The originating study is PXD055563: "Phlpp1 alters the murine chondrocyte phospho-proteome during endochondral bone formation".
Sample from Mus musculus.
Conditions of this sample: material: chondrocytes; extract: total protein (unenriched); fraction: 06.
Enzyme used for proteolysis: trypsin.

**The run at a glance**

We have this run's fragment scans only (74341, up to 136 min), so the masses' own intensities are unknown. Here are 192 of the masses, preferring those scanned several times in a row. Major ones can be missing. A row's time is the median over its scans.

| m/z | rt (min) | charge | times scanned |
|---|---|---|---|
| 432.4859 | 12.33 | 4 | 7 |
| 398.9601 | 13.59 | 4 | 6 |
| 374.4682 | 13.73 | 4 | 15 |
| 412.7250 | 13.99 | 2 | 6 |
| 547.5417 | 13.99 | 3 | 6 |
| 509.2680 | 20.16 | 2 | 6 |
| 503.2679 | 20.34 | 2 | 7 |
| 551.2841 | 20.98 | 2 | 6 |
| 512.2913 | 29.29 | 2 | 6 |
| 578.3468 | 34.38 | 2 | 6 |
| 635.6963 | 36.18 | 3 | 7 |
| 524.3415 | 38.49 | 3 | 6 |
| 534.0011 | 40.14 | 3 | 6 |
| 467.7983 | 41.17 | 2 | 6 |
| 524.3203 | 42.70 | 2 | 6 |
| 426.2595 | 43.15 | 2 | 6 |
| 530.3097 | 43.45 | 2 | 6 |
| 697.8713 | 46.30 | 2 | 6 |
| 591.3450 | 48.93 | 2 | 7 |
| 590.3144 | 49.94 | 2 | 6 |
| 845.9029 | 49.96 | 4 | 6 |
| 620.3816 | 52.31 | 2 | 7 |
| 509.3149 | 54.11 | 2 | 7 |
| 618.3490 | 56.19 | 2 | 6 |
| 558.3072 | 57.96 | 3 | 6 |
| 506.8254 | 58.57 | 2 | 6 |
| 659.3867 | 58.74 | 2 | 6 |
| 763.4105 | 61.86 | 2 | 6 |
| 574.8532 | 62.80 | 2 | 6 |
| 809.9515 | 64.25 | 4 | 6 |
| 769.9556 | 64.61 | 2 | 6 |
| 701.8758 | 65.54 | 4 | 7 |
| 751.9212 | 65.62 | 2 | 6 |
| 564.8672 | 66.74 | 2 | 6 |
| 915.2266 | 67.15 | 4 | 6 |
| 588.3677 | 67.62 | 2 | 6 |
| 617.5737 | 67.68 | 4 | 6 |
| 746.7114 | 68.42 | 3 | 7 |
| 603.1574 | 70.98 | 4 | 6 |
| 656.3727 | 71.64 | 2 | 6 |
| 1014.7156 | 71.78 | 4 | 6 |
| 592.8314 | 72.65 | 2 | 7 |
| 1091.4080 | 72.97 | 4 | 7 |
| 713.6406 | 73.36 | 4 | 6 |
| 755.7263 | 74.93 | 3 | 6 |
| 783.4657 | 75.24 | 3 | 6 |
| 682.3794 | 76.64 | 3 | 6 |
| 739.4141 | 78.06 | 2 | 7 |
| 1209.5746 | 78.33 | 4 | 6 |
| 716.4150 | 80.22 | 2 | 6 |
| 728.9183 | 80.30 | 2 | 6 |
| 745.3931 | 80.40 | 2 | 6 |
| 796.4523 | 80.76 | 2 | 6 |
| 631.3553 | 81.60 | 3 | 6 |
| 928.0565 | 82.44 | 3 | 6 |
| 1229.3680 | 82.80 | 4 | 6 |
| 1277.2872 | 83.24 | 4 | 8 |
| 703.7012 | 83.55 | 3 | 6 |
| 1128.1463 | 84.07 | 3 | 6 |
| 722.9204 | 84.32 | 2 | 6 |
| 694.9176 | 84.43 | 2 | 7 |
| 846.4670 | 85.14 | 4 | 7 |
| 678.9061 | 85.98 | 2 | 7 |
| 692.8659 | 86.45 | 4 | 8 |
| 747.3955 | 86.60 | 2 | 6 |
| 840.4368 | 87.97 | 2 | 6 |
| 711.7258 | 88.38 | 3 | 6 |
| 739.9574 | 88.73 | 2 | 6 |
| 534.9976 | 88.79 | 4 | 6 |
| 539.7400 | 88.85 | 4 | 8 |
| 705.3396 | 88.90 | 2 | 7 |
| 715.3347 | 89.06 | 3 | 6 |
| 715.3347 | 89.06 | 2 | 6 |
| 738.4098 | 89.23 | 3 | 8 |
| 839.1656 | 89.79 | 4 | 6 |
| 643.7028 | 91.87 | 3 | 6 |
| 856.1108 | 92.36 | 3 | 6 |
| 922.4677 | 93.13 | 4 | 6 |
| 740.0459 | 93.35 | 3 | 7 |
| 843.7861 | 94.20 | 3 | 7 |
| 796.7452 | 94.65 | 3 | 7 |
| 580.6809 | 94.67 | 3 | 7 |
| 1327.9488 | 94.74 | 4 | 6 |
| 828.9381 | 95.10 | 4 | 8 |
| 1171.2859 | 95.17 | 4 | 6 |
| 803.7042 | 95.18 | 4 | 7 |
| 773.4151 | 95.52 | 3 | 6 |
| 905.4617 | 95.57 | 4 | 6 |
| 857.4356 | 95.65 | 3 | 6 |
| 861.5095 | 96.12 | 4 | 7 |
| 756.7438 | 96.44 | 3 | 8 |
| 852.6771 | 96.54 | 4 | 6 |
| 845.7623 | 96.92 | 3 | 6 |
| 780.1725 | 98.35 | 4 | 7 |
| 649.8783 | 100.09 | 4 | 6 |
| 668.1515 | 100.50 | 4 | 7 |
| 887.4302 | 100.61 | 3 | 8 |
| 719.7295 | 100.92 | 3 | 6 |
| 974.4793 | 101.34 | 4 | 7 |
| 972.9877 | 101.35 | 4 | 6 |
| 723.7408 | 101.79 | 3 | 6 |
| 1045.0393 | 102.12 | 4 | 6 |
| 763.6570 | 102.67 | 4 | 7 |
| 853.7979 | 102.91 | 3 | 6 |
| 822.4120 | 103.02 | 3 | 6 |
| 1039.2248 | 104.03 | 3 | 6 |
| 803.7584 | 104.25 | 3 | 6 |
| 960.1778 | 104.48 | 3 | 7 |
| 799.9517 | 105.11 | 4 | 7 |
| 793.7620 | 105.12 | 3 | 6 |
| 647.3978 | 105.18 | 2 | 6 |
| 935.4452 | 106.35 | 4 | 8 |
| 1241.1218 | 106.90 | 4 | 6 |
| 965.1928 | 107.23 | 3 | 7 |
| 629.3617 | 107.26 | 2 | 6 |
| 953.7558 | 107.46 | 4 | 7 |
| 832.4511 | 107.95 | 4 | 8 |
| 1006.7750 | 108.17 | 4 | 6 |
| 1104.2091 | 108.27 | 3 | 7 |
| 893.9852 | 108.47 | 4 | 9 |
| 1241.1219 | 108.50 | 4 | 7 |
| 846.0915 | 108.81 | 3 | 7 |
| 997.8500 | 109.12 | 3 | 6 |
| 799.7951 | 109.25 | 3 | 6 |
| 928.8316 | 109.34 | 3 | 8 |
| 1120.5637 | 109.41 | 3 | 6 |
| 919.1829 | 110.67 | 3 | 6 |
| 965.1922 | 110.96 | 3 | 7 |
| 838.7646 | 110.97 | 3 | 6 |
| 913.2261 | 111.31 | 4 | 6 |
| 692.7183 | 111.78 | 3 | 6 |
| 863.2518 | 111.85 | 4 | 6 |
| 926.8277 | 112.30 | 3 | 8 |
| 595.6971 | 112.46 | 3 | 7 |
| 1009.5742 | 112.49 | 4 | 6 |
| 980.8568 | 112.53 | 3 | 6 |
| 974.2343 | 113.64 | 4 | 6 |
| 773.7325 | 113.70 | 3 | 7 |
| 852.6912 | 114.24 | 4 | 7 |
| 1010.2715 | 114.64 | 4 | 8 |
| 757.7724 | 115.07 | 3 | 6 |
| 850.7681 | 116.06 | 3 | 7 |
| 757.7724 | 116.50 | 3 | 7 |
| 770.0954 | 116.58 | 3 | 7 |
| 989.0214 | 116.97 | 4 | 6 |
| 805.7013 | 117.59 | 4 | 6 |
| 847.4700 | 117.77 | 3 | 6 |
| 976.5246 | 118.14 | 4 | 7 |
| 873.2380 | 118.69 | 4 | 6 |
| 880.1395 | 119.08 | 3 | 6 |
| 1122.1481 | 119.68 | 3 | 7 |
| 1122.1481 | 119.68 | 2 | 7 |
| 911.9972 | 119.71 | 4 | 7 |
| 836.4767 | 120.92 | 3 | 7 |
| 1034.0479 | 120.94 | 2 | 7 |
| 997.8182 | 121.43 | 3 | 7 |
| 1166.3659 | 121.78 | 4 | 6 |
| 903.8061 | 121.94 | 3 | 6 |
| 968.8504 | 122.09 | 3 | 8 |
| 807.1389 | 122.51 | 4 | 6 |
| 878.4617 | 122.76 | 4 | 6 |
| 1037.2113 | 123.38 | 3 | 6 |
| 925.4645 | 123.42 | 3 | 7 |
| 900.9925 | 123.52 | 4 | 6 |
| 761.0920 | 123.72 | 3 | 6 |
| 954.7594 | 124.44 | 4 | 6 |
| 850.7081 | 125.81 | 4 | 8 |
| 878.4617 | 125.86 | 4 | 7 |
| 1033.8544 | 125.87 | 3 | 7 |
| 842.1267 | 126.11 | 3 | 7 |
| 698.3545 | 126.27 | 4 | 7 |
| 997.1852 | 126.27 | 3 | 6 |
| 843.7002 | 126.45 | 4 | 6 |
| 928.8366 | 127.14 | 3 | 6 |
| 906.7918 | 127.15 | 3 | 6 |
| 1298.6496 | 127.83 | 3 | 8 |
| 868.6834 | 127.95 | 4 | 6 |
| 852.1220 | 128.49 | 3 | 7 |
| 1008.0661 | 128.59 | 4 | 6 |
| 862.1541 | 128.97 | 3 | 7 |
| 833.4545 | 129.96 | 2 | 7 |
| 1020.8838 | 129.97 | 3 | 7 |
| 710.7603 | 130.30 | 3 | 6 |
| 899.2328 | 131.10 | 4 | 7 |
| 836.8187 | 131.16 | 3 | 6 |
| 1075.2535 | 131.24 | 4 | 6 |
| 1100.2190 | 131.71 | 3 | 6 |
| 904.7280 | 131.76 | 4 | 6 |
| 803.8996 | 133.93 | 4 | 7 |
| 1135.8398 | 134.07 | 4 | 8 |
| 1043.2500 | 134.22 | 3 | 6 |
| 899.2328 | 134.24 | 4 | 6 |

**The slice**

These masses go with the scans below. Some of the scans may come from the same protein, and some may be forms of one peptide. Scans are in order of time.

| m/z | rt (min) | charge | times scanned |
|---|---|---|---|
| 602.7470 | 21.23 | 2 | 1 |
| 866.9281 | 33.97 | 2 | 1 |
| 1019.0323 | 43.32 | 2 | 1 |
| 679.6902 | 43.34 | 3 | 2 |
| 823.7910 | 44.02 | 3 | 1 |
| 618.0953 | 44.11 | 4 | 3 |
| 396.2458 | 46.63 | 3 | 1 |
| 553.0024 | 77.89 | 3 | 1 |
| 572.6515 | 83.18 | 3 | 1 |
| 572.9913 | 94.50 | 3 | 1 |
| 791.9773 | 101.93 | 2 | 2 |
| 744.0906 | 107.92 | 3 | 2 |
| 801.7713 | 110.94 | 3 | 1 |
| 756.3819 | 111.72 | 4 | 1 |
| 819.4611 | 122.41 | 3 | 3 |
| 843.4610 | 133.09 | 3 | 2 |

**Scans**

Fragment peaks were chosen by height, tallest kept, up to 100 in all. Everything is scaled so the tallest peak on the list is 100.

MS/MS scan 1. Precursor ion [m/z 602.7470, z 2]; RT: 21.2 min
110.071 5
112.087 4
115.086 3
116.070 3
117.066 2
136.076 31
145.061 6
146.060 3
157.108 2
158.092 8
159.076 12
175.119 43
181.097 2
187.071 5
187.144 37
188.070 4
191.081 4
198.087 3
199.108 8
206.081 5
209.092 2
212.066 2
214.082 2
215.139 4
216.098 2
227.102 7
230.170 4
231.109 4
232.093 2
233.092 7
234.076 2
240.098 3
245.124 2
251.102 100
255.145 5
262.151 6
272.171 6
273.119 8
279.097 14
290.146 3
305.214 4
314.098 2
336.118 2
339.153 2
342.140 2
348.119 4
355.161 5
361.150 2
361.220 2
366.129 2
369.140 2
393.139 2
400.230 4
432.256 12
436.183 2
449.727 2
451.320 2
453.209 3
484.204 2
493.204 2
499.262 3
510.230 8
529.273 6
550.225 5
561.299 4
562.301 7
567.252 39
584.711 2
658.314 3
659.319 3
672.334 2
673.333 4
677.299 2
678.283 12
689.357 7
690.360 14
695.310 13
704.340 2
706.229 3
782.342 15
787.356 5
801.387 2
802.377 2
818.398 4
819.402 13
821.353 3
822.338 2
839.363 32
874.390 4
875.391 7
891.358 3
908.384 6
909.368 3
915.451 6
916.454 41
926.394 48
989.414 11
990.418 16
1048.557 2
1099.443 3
Fragment ions: none made
Peptide candidates: none found

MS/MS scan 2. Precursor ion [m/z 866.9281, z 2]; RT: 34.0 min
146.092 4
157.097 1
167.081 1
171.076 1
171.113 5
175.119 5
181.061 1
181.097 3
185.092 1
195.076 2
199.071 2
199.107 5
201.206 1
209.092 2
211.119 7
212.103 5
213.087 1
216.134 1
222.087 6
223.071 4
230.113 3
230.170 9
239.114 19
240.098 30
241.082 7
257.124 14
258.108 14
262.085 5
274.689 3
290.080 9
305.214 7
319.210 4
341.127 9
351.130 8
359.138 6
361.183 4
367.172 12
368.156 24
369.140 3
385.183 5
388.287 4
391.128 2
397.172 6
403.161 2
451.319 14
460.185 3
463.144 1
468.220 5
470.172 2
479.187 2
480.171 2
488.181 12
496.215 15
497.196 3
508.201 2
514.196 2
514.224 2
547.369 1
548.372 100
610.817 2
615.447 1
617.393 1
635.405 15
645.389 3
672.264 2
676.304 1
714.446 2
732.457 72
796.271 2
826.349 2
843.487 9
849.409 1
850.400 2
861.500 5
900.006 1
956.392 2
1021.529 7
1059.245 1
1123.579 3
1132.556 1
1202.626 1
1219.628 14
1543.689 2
Fragment ions: 451.319 -> y1, 548.372 -> y2, 635.405 -> y3, 732.457 -> y4, 861.500 -> y5, 1021.529 -> y6, 1219.628 -> y8, 257.124 -> b2, 385.183 -> b3, 514.224 -> b4, 617.393 -> y3-H2O, 714.446 -> y4-H2O, 843.487 -> y5-H2O, 239.114 -> b2-H2O, 240.098 -> b2-NH3, 367.172 -> b3-H2O, 368.156 -> b3-NH3, 496.215 -> b4-H2O, 497.196 -> b4-NH3, 157.097 -> PS-CO internal, 167.081 -> PS-H2O internal, 171.113 -> PT-CO internal, 181.097 -> PT-H2O internal, 185.092 -> PS internal, 199.107 -> PT internal, 230.113 -> QE-CO internal, 258.108 -> QE internal, 262.085 -> TC[Carbamidomethyl] internal, 290.080 -> C[Carbamidomethyl]E internal, 341.127 -> PTC[Carbamidomethyl]-H2O internal, 359.138 -> PTC[Carbamidomethyl] internal, 391.128 -> TC[Carbamidomethyl]E internal, 488.181 -> EPTC[Carbamidomethyl] internal, 672.264 -> PTC[Carbamidomethyl]EPS internal, 305.214 -> whole tag
Peptide candidates:
1) QQQEPTC[Carbamidomethyl]EPSPK[TMTpro]: near certain
From: High mobility group protein HMGI-C (Hmga2, P52927)

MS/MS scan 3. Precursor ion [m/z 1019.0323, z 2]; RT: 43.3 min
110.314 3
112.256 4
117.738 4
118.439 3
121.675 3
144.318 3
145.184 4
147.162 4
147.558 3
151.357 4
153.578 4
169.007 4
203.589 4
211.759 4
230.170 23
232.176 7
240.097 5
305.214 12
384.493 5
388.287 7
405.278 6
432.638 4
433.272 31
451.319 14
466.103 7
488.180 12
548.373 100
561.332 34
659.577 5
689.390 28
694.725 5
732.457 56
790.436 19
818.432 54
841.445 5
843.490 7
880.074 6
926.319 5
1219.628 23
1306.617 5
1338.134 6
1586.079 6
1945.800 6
Compared with scan 2, this peptide measures about 304.21 Da heavier. Recurring here: that scan's y1, y2, y4 and y8. Shifted by that mass: that scan's b2 to 561.332, b3 to 689.390, b4 to 818.432.
Fragment ions: 451.319 -> y1, 548.373 -> y2, 732.457 -> y4, 1219.628 -> y8, 433.272 -> b1, 561.332 -> b2, 689.390 -> b3, 818.432 -> b4, 843.490 -> y5-H2O, 405.278 -> a1, 790.436 -> a4, 488.180 -> EPTC[Carbamidomethyl] internal, 305.214 -> whole tag
Peptide candidates:
1) [TMTpro]-QQQEPTC[Carbamidomethyl]EPSPK[TMTpro]: near certain
From: High mobility group protein HMGI-C (Hmga2, P52927)

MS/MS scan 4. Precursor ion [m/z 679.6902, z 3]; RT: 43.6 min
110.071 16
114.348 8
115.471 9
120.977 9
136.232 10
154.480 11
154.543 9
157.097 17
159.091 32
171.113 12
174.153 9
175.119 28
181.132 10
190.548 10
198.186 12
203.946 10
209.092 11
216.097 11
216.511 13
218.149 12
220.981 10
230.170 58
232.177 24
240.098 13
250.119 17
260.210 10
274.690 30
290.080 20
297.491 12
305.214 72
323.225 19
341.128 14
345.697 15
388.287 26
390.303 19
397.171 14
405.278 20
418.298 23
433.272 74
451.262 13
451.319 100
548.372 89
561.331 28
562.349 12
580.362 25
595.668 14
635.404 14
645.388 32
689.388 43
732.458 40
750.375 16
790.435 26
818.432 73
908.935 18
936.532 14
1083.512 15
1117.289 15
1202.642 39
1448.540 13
Same neutral mass as scan 3, in a different charge state and at about the same time. Recurring here: that scan's b1, b2, b3, b4, y1, y2 and y4.
Fragment ions: 451.319 -> y1, 548.372 -> y2, 274.690 -> y2²⁺, 635.404 -> y3, 732.458 -> y4, 433.272 -> b1, 561.331 -> b2, 689.388 -> b3, 818.432 -> b4, 405.278 -> a1, 790.435 -> a4, 305.214 -> whole tag
Peptide candidates:
1) [TMTpro]-QQQEPTC[Carbamidomethyl]EPSPK[TMTpro]: near certain
From: High mobility group protein HMGI-C (Hmga2, P52927)

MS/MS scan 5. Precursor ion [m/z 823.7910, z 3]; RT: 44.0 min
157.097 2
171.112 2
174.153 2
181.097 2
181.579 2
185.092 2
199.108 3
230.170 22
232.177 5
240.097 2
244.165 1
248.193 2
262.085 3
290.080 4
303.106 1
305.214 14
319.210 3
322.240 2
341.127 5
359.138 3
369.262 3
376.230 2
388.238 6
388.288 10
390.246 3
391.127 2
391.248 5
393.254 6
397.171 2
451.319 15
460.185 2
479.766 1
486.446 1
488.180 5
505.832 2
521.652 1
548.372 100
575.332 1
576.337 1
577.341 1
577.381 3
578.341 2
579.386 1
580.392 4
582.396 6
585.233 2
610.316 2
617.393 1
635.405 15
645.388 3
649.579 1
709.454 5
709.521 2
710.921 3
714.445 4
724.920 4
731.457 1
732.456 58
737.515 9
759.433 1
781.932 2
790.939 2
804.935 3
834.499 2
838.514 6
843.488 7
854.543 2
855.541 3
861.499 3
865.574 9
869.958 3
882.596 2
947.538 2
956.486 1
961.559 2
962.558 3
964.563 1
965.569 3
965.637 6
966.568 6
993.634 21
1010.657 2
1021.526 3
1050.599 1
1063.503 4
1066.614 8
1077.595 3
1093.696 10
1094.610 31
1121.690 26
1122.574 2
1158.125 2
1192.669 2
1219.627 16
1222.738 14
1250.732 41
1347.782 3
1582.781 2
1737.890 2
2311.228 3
Relative to scan 3, the neutral mass is about 432.30 Da heavier. Recurring here: that scan's y1, y2, y4 and y8. Shifted by that mass: scan 3's b1 to 865.574 (b2 here), b2 to 993.634 (b3 here), b3 to 1121.690 (b4 here), b4 to 1250.732 (b5 here).
Fragment ions: 451.319 -> y1, 548.372 -> y2, 635.405 -> y3, 732.456 -> y4, 861.499 -> y5, 1021.526 -> y6, 1122.574 -> y7, 1219.627 -> y8, 610.316 -> y8²⁺, 737.515 -> b1, 369.262 -> b1²⁺, 865.574 -> b2, 993.634 -> b3, 1121.690 -> b4, 1250.732 -> b5, 1347.782 -> b6, 724.920 -> b7²⁺, 804.935 -> b8²⁺, 617.393 -> y3-H2O, 714.445 -> y4-H2O, 843.488 -> y5-H2O, 709.521 -> a1, 965.637 -> a3, 1093.696 -> a4, 1222.738 -> a5, 157.097 -> PS-CO internal, 171.112 -> PT-CO internal, 181.097 -> PT-H2O internal, 185.092 -> PS internal, 199.108 -> PT internal, 262.085 -> TC[Carbamidomethyl] internal, 290.080 -> C[Carbamidomethyl]E internal, 341.127 -> PTC[Carbamidomethyl]-H2O internal, 359.138 -> PTC[Carbamidomethyl] internal, 391.127 -> TC[Carbamidomethyl]E internal, 488.180 -> EPTC[Carbamidomethyl] internal, 585.233 -> PTC[Carbamidomethyl]EP internal, 305.214 -> whole tag
Peptide candidates:
1) [TMTpro]-K[TMTpro]QQQEPTC[Carbamidomethyl]EPSPK[TMTpro]: near certain
From: High mobility group protein HMGI-C (Hmga2, P52927)

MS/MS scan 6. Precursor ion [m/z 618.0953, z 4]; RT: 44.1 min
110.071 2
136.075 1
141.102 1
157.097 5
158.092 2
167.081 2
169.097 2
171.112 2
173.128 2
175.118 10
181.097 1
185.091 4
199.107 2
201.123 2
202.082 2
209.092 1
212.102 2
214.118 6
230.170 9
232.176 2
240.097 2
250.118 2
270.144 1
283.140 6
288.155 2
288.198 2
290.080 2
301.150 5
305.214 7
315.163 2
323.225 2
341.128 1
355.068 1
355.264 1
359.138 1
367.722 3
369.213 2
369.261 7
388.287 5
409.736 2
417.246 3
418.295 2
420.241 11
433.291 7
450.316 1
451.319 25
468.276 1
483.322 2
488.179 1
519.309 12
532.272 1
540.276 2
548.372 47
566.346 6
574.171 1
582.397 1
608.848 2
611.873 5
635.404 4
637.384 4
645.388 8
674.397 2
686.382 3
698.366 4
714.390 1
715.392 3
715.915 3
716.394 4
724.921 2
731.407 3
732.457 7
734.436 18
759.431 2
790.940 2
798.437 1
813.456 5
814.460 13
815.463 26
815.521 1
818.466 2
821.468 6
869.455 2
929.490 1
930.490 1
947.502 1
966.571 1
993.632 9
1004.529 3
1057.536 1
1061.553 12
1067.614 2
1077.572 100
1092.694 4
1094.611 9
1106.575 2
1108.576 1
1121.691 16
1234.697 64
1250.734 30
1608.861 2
Same neutral mass as scan 5, at another charge and at about the same time. Shared peaks include that scan's b3, b4, b5, b7²⁺, y1, y2, y3 and y4.
Fragment ions: 451.319 -> y1, 548.372 -> y2, 635.404 -> y3, 732.457 -> y4, 369.261 -> b1²⁺, 433.291 -> b2²⁺, 993.632 -> b3, 1121.691 -> b4, 1250.734 -> b5, 674.397 -> b6²⁺, 724.921 -> b7²⁺, 1608.861 -> b8, 869.455 -> b9²⁺, 715.915 -> b7-H2O²⁺, 341.128 -> PTC[Carbamidomethyl]-H2O internal, 359.138 -> PTC[Carbamidomethyl] internal, 488.179 -> EPTC[Carbamidomethyl] internal, 305.214 -> whole tag
Peptide candidates:
1) [TMTpro]-K[TMTpro]QQQEPTC[Carbamidomethyl]EPSPK[TMTpro]: near certain
From: High mobility group protein HMGI-C (Hmga2, P52927)

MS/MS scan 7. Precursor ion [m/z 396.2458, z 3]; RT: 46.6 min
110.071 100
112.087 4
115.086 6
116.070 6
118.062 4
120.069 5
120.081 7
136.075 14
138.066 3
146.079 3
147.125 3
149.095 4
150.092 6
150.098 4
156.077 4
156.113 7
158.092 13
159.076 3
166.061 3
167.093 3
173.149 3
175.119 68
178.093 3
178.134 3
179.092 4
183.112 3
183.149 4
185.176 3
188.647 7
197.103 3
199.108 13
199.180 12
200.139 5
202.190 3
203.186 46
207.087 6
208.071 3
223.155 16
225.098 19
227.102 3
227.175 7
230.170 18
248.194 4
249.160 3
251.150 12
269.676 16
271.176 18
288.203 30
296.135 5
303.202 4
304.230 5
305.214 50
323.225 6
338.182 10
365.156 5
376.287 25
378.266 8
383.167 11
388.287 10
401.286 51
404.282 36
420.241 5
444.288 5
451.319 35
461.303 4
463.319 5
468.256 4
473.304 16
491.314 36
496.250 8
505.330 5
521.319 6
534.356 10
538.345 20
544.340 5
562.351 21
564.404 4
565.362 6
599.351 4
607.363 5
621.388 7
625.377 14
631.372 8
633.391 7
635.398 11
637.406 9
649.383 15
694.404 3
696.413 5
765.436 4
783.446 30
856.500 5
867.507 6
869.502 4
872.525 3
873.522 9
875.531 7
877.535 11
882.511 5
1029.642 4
Fragment ions: 175.119 -> y1, 288.203 -> y2, 401.286 -> y3, 538.345 -> y4, 269.676 -> y4²⁺, 625.377 -> y5, 696.413 -> y6, 783.446 -> y7, 404.282 -> b1, 491.314 -> b2, 562.351 -> b3, 649.383 -> b4, 158.092 -> y1-NH3, 271.176 -> y2-NH3, 521.319 -> y4-NH3, 607.363 -> y5-H2O, 765.436 -> y7-H2O, 473.304 -> b2-H2O, 544.340 -> b3-H2O, 631.372 -> b4-H2O, 376.287 -> a1, 463.319 -> a2, 534.356 -> a3, 621.388 -> a4, 159.076 -> SA internal, 197.103 -> SH-CO internal, 199.180 -> II-CO internal, 207.087 -> SH-H2O internal, 223.155 -> HI-CO internal, 225.098 -> SH internal, 227.175 -> II internal, 251.150 -> HI internal, 296.135 -> ASH internal, 338.182 -> SHI internal, 383.167 -> SASH internal, 110.071 -> imm H, 112.087 -> imm R-NH3, 305.214 -> whole tag
Peptide candidates:
1) [TMTpro]-VSASHIIR: near certain
From: ATP-dependent translocase ABCB1 (Abcb1b, P06795) (or a close relative)

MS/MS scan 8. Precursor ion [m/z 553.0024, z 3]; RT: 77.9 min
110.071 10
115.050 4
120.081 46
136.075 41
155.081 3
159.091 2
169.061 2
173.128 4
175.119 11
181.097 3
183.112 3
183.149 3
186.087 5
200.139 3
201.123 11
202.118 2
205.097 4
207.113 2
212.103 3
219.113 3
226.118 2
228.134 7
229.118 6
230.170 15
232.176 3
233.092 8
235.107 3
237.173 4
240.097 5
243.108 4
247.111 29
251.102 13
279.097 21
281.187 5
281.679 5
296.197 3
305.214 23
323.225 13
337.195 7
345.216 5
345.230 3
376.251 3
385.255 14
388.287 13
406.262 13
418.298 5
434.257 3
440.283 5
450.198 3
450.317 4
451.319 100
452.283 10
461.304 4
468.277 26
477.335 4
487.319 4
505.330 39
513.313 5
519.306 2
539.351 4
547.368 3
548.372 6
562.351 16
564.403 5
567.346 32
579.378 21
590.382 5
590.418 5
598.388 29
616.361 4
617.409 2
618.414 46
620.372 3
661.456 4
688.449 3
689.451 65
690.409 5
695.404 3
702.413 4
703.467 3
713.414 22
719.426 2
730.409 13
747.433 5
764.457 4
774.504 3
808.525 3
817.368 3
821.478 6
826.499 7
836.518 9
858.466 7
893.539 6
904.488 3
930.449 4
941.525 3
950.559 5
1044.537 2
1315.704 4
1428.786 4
Fragment ions: 451.319 -> y1, 579.378 -> y2, 764.457 -> y4, 821.478 -> y5, 406.262 -> b1, 505.330 -> b2, 618.414 -> b3, 689.451 -> b4, 836.518 -> b5, 893.539 -> b6, 950.559 -> b7, 562.351 -> y2-NH3, 281.679 -> y2-NH3²⁺, 690.409 -> y3-NH3, 747.433 -> y4-NH3, 487.319 -> b2-H2O, 477.335 -> a2, 590.418 -> a3, 661.456 -> a4, 808.525 -> a5, 115.050 -> GG internal, 186.087 -> GQ internal, 205.097 -> FG internal, 219.113 -> AF internal, 243.108 -> GGQ internal, 120.081 -> imm F, 305.214 -> whole tag
Peptide candidates:
1) [TMTpro]-TVIAFGGQQK[TMTpro]: near certain
From: ATP-dependent translocase ABCB1 (Abcb1b, P06795)

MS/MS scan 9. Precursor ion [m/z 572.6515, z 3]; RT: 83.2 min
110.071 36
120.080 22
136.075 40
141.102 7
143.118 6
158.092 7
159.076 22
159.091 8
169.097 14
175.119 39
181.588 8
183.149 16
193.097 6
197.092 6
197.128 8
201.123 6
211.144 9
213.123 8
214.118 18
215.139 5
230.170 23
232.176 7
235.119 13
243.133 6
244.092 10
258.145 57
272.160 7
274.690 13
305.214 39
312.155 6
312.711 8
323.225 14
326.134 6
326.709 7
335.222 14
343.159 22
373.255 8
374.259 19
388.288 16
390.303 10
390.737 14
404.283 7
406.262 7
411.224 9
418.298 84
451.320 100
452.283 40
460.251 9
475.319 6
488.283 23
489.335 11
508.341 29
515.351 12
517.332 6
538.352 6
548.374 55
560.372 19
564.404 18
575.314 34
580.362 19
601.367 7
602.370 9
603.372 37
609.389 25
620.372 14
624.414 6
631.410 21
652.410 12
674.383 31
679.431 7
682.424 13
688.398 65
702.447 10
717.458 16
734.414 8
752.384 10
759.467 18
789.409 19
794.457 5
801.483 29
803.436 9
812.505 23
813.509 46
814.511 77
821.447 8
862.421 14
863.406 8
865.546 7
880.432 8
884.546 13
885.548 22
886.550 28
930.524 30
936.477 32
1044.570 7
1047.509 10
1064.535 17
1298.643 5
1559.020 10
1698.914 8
Fragment ions: 175.119 -> y1, 460.251 -> y4, 674.383 -> y6, 789.409 -> y7, 936.477 -> y8, 1064.535 -> y9, 1298.643 -> y11, 418.298 -> b1, 515.351 -> b2, 652.410 -> b3, 326.709 -> b3²⁺, 390.737 -> b4²⁺, 158.092 -> y1-NH3, 1047.509 -> y9-NH3, 390.303 -> a1, 624.414 -> a3, 110.071 -> imm H, 120.080 -> imm F, 305.214 -> whole tag
Peptide candidates:
1) [TMTpro]-LPHQFDTLVGER: near certain
From: ATP-dependent translocase ABCB1 (Abcb1b, P06795) (or a close relative)

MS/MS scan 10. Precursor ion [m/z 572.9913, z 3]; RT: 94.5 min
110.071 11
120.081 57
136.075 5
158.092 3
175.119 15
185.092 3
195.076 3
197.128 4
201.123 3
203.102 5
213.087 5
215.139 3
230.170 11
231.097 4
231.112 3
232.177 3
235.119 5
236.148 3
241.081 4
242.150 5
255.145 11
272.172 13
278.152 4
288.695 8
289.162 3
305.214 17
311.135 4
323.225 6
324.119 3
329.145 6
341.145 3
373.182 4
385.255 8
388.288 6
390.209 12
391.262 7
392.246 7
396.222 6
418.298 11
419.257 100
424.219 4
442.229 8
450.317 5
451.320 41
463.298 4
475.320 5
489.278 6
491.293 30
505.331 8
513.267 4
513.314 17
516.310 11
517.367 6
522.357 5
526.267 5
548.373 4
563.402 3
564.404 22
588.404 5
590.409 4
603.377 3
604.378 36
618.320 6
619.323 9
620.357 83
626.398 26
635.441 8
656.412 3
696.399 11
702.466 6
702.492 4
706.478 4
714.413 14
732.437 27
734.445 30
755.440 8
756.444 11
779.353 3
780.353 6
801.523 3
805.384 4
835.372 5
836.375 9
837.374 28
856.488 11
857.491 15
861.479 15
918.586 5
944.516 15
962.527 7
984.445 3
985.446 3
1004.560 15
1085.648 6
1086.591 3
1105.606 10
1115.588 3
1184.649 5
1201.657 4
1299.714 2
Fragment ions: 175.119 -> y1, 272.172 -> y2, 385.255 -> y3, 513.314 -> y4, 626.398 -> y5, 755.440 -> y6, 856.488 -> y7, 1201.657 -> y10, 419.257 -> b1, 516.310 -> b2, 714.413 -> b4, 861.479 -> b5, 962.527 -> b6, 158.092 -> y1-NH3, 255.145 -> y2-NH3, 1086.591 -> y9-H2O, 696.399 -> b4-H2O, 944.516 -> b6-H2O, 391.262 -> a1, 120.081 -> imm F, 305.214 -> whole tag
Peptide candidates:
1) [TMTpro]-NPPTFTELQLPR: near certain
From: 2',5'-phosphodiesterase 12 (Pde12, Q3TIU4)
Probably mixed in: [TMTpro]-SLDLFGC[Carbamidomethyl]EVTNR (3+), giving 289.162 -> y2, 390.209 -> y3, 489.278 -> y4, 505.331 -> b2, 618.320 -> y5, 620.357 -> b3, 835.372 -> y7

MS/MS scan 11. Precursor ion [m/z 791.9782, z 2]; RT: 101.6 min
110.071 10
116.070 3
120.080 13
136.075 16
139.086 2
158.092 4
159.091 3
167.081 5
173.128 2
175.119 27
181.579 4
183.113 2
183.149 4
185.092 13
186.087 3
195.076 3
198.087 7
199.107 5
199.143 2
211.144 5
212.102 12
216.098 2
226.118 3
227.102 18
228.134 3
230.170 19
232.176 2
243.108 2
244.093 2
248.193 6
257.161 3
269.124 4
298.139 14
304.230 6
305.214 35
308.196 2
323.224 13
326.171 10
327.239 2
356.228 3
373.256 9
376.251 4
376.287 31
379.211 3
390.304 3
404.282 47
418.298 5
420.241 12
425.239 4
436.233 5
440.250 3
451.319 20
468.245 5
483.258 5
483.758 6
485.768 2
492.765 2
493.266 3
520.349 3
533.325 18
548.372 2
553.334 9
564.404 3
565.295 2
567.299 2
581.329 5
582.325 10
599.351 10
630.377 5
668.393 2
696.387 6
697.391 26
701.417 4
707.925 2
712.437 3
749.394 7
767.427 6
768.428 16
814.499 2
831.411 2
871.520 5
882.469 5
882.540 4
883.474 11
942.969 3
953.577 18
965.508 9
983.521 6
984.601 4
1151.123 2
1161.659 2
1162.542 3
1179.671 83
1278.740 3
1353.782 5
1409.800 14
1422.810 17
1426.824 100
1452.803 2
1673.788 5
Fragment ions: 175.119 -> y1, 373.256 -> y3, 599.351 -> y5, 712.437 -> y6, 882.540 -> y8, 953.577 -> y9, 1179.671 -> y11, 404.282 -> b1, 630.377 -> b3, 701.417 -> b4, 814.499 -> b5, 871.520 -> b6, 984.601 -> b7, 158.092 -> y1-NH3, 257.161 -> y2-NH3, 356.228 -> y3-NH3, 582.325 -> y5-NH3, 1161.659 -> y11-H2O, 581.329 -> y11-H2O²⁺, 376.287 -> a1, 298.139 -> PEA internal, 326.171 -> PEV internal, 425.239 -> PEVV internal, 468.245 -> PEALG internal, 305.214 -> whole tag
Peptide candidates:
1) [TMTpro]-VPEALGLPEVVR: near certain
From: Inositol 1,4,5-trisphosphate receptor-interacting protein (Itprip, Q3TNL8)

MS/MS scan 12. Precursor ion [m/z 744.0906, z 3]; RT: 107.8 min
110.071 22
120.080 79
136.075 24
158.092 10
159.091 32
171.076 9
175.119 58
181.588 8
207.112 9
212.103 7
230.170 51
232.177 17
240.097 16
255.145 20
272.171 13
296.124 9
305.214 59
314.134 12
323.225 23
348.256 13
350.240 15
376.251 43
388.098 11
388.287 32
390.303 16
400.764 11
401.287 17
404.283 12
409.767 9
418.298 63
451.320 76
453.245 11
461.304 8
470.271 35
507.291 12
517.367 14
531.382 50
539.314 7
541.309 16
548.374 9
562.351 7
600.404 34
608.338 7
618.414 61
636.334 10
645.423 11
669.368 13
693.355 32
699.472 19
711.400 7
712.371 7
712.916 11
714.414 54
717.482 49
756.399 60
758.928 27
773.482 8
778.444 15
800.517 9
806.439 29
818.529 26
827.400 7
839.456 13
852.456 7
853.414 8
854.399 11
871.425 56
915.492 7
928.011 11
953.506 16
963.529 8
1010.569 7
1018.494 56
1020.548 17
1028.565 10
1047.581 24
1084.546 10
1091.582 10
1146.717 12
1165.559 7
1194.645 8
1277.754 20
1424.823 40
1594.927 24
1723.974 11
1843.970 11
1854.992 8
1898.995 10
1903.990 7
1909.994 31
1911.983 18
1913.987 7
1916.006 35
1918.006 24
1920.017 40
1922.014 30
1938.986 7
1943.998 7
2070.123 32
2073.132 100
Fragment ions: 175.119 -> y1, 401.287 -> y3, 714.414 -> y6, 1146.717 -> y7, 1277.754 -> y8, 1424.823 -> y9, 712.916 -> y9²⁺, 1594.927 -> y11, 1723.974 -> y12, 928.011 -> y13²⁺, 376.251 -> b1, 507.291 -> b2, 636.334 -> b3, 693.355 -> b4, 806.439 -> b5, 953.506 -> b6, 1084.546 -> b7, 758.928 -> b8²⁺, 915.492 -> b11²⁺, 158.092 -> y1-NH3, 963.529 -> b12-NH3²⁺, 348.256 -> a1, 608.338 -> a3, 778.444 -> a5, 296.124 -> PSE-H2O internal, 314.134 -> PSE internal, 120.080 -> imm F, 305.214 -> whole tag
Peptide candidates:
1) [TMTpro]-AMEGIFMK[TMTpro]PSELLR: near certain
From: Stromal cell-derived factor 2 (Sdf2, Q9DCT5)

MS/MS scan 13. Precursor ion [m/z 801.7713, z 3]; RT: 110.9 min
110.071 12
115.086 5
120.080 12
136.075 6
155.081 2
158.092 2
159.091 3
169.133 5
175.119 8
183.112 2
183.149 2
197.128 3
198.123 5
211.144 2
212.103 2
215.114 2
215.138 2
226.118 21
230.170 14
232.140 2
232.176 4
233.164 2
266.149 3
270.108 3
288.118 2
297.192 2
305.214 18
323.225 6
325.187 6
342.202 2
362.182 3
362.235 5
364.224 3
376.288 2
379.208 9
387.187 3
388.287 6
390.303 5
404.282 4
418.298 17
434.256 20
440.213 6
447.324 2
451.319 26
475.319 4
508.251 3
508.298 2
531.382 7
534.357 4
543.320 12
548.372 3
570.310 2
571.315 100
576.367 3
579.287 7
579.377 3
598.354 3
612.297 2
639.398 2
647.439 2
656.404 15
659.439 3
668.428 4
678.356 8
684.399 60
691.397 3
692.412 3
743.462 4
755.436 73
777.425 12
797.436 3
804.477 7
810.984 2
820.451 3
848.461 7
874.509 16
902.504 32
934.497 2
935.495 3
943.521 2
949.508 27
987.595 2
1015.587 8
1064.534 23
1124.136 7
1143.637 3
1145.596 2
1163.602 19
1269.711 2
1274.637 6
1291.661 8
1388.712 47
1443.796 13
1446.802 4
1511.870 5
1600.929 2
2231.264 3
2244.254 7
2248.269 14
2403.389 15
Fragment ions: 175.119 -> y1, 232.140 -> y2, 379.208 -> y3, 508.251 -> y4, 579.287 -> y5, 678.356 -> y6, 777.425 -> y7, 848.461 -> y8, 949.508 -> y9, 1064.534 -> y10, 1163.602 -> y11, 1291.661 -> y12, 1388.712 -> y13, 434.256 -> b1, 571.315 -> b2, 684.399 -> b3, 755.436 -> b4, 902.504 -> b5, 1015.587 -> b6, 508.298 -> b6²⁺, 158.092 -> y1-NH3, 215.114 -> y2-NH3, 362.182 -> y3-NH3, 1145.596 -> y11-H2O, 1274.637 -> y12-NH3, 543.320 -> a2, 656.404 -> a3, 874.509 -> a5, 987.595 -> a6, 183.149 -> LP-CO internal, 198.123 -> PQ-CO internal, 211.144 -> LP internal, 226.118 -> PQ internal, 270.108 -> DTA-H2O internal, 288.118 -> DTA internal, 325.187 -> PQV internal, 387.187 -> VDTA internal, 440.213 -> PQVD internal, 612.297 -> PQVDTA internal, 110.071 -> imm H, 120.080 -> imm F, 305.214 -> whole tag
Peptide candidates:
1) [TMTpro]-EHLAFLPQVDTAVVAEFGR: near certain
From: COMM domain-containing protein 2 (Commd2, Q8BXC6)

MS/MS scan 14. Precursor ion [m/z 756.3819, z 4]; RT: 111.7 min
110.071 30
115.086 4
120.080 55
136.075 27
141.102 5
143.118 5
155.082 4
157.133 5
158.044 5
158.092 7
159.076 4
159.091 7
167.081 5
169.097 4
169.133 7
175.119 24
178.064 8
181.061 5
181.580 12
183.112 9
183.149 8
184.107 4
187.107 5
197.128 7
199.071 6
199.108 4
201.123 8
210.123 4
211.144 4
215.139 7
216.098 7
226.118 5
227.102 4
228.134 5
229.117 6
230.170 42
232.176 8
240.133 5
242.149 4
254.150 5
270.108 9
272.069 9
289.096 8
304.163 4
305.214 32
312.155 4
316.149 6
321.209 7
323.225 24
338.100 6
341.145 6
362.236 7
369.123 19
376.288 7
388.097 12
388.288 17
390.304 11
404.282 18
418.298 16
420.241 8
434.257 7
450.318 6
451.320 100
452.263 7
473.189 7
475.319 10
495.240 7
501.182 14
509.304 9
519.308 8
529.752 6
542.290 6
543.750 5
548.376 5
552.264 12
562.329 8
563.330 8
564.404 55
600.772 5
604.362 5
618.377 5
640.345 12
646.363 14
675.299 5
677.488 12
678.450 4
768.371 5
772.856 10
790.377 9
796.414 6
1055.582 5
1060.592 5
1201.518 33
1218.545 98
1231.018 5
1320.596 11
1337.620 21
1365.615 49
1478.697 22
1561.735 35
Fragment ions: 451.320 -> y1, 564.404 -> y2, 677.488 -> y3, 362.236 -> b1, 509.304 -> b2, 646.363 -> b3, 495.240 -> b6²⁺, 552.264 -> b7²⁺, 1218.545 -> b8, 1365.615 -> b9, 1478.697 -> b10, 790.377 -> b11²⁺, 543.750 -> b7-NH3²⁺, 1201.518 -> b8-NH3, 600.772 -> b8-H2O²⁺, 1561.735 -> b11-H2O, 1337.620 -> a9, 197.128 -> LT-H2O internal, 215.139 -> LT internal, 289.096 -> C[Carbamidomethyl]Q internal, 110.071 -> imm H, 120.080 -> imm F, 305.214 -> whole tag
Peptide candidates:
1) [TMTpro]-GFHDNNNDFLTMAEC[Carbamidomethyl]QFIIK[TMTpro]: near certain
From: Anoctamin-10 (Ano10, Q8BH79)

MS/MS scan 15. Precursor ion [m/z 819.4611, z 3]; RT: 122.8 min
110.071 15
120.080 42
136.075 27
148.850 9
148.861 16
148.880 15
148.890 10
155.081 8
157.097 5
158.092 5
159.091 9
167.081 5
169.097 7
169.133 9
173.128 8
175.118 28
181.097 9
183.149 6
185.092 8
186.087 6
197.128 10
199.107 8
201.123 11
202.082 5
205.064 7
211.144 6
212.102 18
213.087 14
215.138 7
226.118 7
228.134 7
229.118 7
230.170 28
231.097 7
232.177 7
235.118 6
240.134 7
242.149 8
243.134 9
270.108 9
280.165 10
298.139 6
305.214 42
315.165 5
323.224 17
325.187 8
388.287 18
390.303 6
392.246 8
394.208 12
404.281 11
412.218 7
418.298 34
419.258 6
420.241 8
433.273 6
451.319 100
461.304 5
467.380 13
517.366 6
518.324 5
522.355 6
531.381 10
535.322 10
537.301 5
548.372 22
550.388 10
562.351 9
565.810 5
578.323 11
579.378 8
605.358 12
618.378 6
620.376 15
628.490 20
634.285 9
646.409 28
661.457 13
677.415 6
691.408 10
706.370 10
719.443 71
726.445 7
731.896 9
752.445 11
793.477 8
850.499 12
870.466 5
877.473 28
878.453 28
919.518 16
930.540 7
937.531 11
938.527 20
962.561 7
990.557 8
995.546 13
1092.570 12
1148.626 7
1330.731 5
Fragment ions: 451.319 -> y1, 579.378 -> y2, 726.445 -> y3, 938.527 -> y5, 995.546 -> y6, 392.246 -> b1, 578.323 -> b2, 691.408 -> b3, 877.473 -> b5, 990.557 -> b6, 1148.626 -> b8, 562.351 -> y2-NH3, 1330.731 -> b10-H2O, 962.561 -> a6, 270.108 -> GPD internal, 120.080 -> imm F, 159.091 -> imm W, 305.214 -> whole tag
Peptide candidates:
1) [TMTpro]-SWIEGLTGLSIGPDFQK[TMTpro]: near certain
From: Calponin-2 (Cnn2, Q08093)

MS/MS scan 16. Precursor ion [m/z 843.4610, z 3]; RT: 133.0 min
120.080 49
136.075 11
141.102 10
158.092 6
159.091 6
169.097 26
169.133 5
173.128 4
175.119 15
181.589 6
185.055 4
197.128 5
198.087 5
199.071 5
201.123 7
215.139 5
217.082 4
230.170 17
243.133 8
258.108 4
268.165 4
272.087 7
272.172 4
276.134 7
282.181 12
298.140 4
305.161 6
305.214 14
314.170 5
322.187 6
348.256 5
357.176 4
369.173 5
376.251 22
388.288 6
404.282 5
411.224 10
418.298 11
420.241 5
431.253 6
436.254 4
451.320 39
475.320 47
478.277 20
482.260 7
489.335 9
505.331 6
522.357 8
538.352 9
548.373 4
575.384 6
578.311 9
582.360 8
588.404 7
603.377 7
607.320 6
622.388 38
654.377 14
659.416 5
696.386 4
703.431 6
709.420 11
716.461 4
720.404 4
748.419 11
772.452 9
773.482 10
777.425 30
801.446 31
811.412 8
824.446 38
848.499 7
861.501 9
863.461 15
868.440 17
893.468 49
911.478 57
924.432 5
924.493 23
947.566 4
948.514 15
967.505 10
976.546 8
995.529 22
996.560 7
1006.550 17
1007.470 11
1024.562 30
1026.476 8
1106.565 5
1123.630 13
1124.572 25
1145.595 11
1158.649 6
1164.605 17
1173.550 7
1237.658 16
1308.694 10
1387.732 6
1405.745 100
Fragment ions: 175.119 -> y1, 322.187 -> y2, 478.277 -> y4, 607.320 -> y5, 720.404 -> y6, 777.425 -> y7, 924.493 -> y8, 995.529 -> y9, 1124.572 -> y10, 1237.658 -> y11, 1308.694 -> y12, 1405.745 -> y13, 376.251 -> b1, 475.320 -> b2, 622.388 -> b3, 709.420 -> b4, 824.446 -> b5, 911.478 -> b6, 1024.562 -> b7, 1123.630 -> b8, 158.092 -> y1-NH3, 305.161 -> y2-NH3, 1106.565 -> y10-H2O, 1387.732 -> y13-H2O, 893.468 -> b6-H2O, 1006.550 -> b7-H2O, 348.256 -> a1, 141.102 -> PA-CO internal, 169.097 -> PA internal, 169.133 -> VP-CO internal, 173.128 -> SL-CO internal, 197.128 -> VP internal, 201.123 -> SL internal, 215.139 -> LE-CO internal, 243.133 -> LE internal, 268.165 -> VPA internal, 276.134 -> AFG internal, 282.181 -> PAL internal, 314.170 -> ALE internal, 357.176 -> GLEG internal, 411.224 -> PALE internal, 482.260 -> PALEA internal, 120.080 -> imm F, 305.214 -> whole tag
Peptide candidates:
1) [TMTpro]-AVFSDSLVPALEAFGLEGVFR: near certain
From: 2',5'-phosphodiesterase 12 (Pde12, Q3TIU4)

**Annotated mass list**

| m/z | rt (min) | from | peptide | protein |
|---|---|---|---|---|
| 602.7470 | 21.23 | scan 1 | unknown | - |
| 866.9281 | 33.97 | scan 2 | QQQEPTC[Carbamidomethyl]EPSPK[TMTpro] | Hmga2 |
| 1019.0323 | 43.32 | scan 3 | [TMTpro]-QQQEPTC[Carbamidomethyl]EPSPK[TMTpro] | Hmga2 |
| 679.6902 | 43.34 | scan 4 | [TMTpro]-QQQEPTC[Carbamidomethyl]EPSPK[TMTpro] | Hmga2 |
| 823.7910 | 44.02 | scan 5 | [TMTpro]-K[TMTpro]QQQEPTC[Carbamidomethyl]EPSPK[TMTpro] | Hmga2 |
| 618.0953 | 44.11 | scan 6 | [TMTpro]-K[TMTpro]QQQEPTC[Carbamidomethyl]EPSPK[TMTpro] | Hmga2 |
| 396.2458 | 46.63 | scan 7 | [TMTpro]-VSASHIIR | Abcb1b (or a close relative) |
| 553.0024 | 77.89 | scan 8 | [TMTpro]-TVIAFGGQQK[TMTpro] | Abcb1b |
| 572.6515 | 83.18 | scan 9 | [TMTpro]-LPHQFDTLVGER | Abcb1b (or a close relative) |
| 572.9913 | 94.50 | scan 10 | [TMTpro]-NPPTFTELQLPR | Pde12 |
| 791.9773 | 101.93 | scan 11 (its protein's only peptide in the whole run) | [TMTpro]-VPEALGLPEVVR | Itprip (rests on one peptide) |
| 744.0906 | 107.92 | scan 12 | [TMTpro]-AMEGIFMK[TMTpro]PSELLR | Sdf2 |
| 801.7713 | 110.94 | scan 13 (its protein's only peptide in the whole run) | [TMTpro]-EHLAFLPQVDTAVVAEFGR | Commd2 (rests on one peptide) |
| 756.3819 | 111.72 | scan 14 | [TMTpro]-GFHDNNNDFLTMAEC[Carbamidomethyl]QFIIK[TMTpro] | Ano10 |
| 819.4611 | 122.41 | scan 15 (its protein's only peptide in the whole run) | [TMTpro]-SWIEGLTGLSIGPDFQK[TMTpro] | Cnn2 (rests on one peptide) |
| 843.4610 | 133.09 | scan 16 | [TMTpro]-AVFSDSLVPALEAFGLEGVFR | Pde12 |

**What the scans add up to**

- Scans 2, 3, 4, 5 and 6: 2 peptides of High mobility group protein HMGI-C (Hmga2, P52927). These scans cover residues 34-46 of its 108 residues.
- Scans 7, 8 and 9: 3 peptides of ATP-dependent translocase ABCB1 (Abcb1b, P06795). These scans cover residues 262-271, 515-526 and 1001-1008 of its 1276 residues. 2 of the peptides could also come from a close relative.
- Scans 10 and 16: 2 peptides of 2',5'-phosphodiesterase 12 (Pde12, Q3TIU4). These scans cover residues 159-170 and 354-374 of its 608 residues.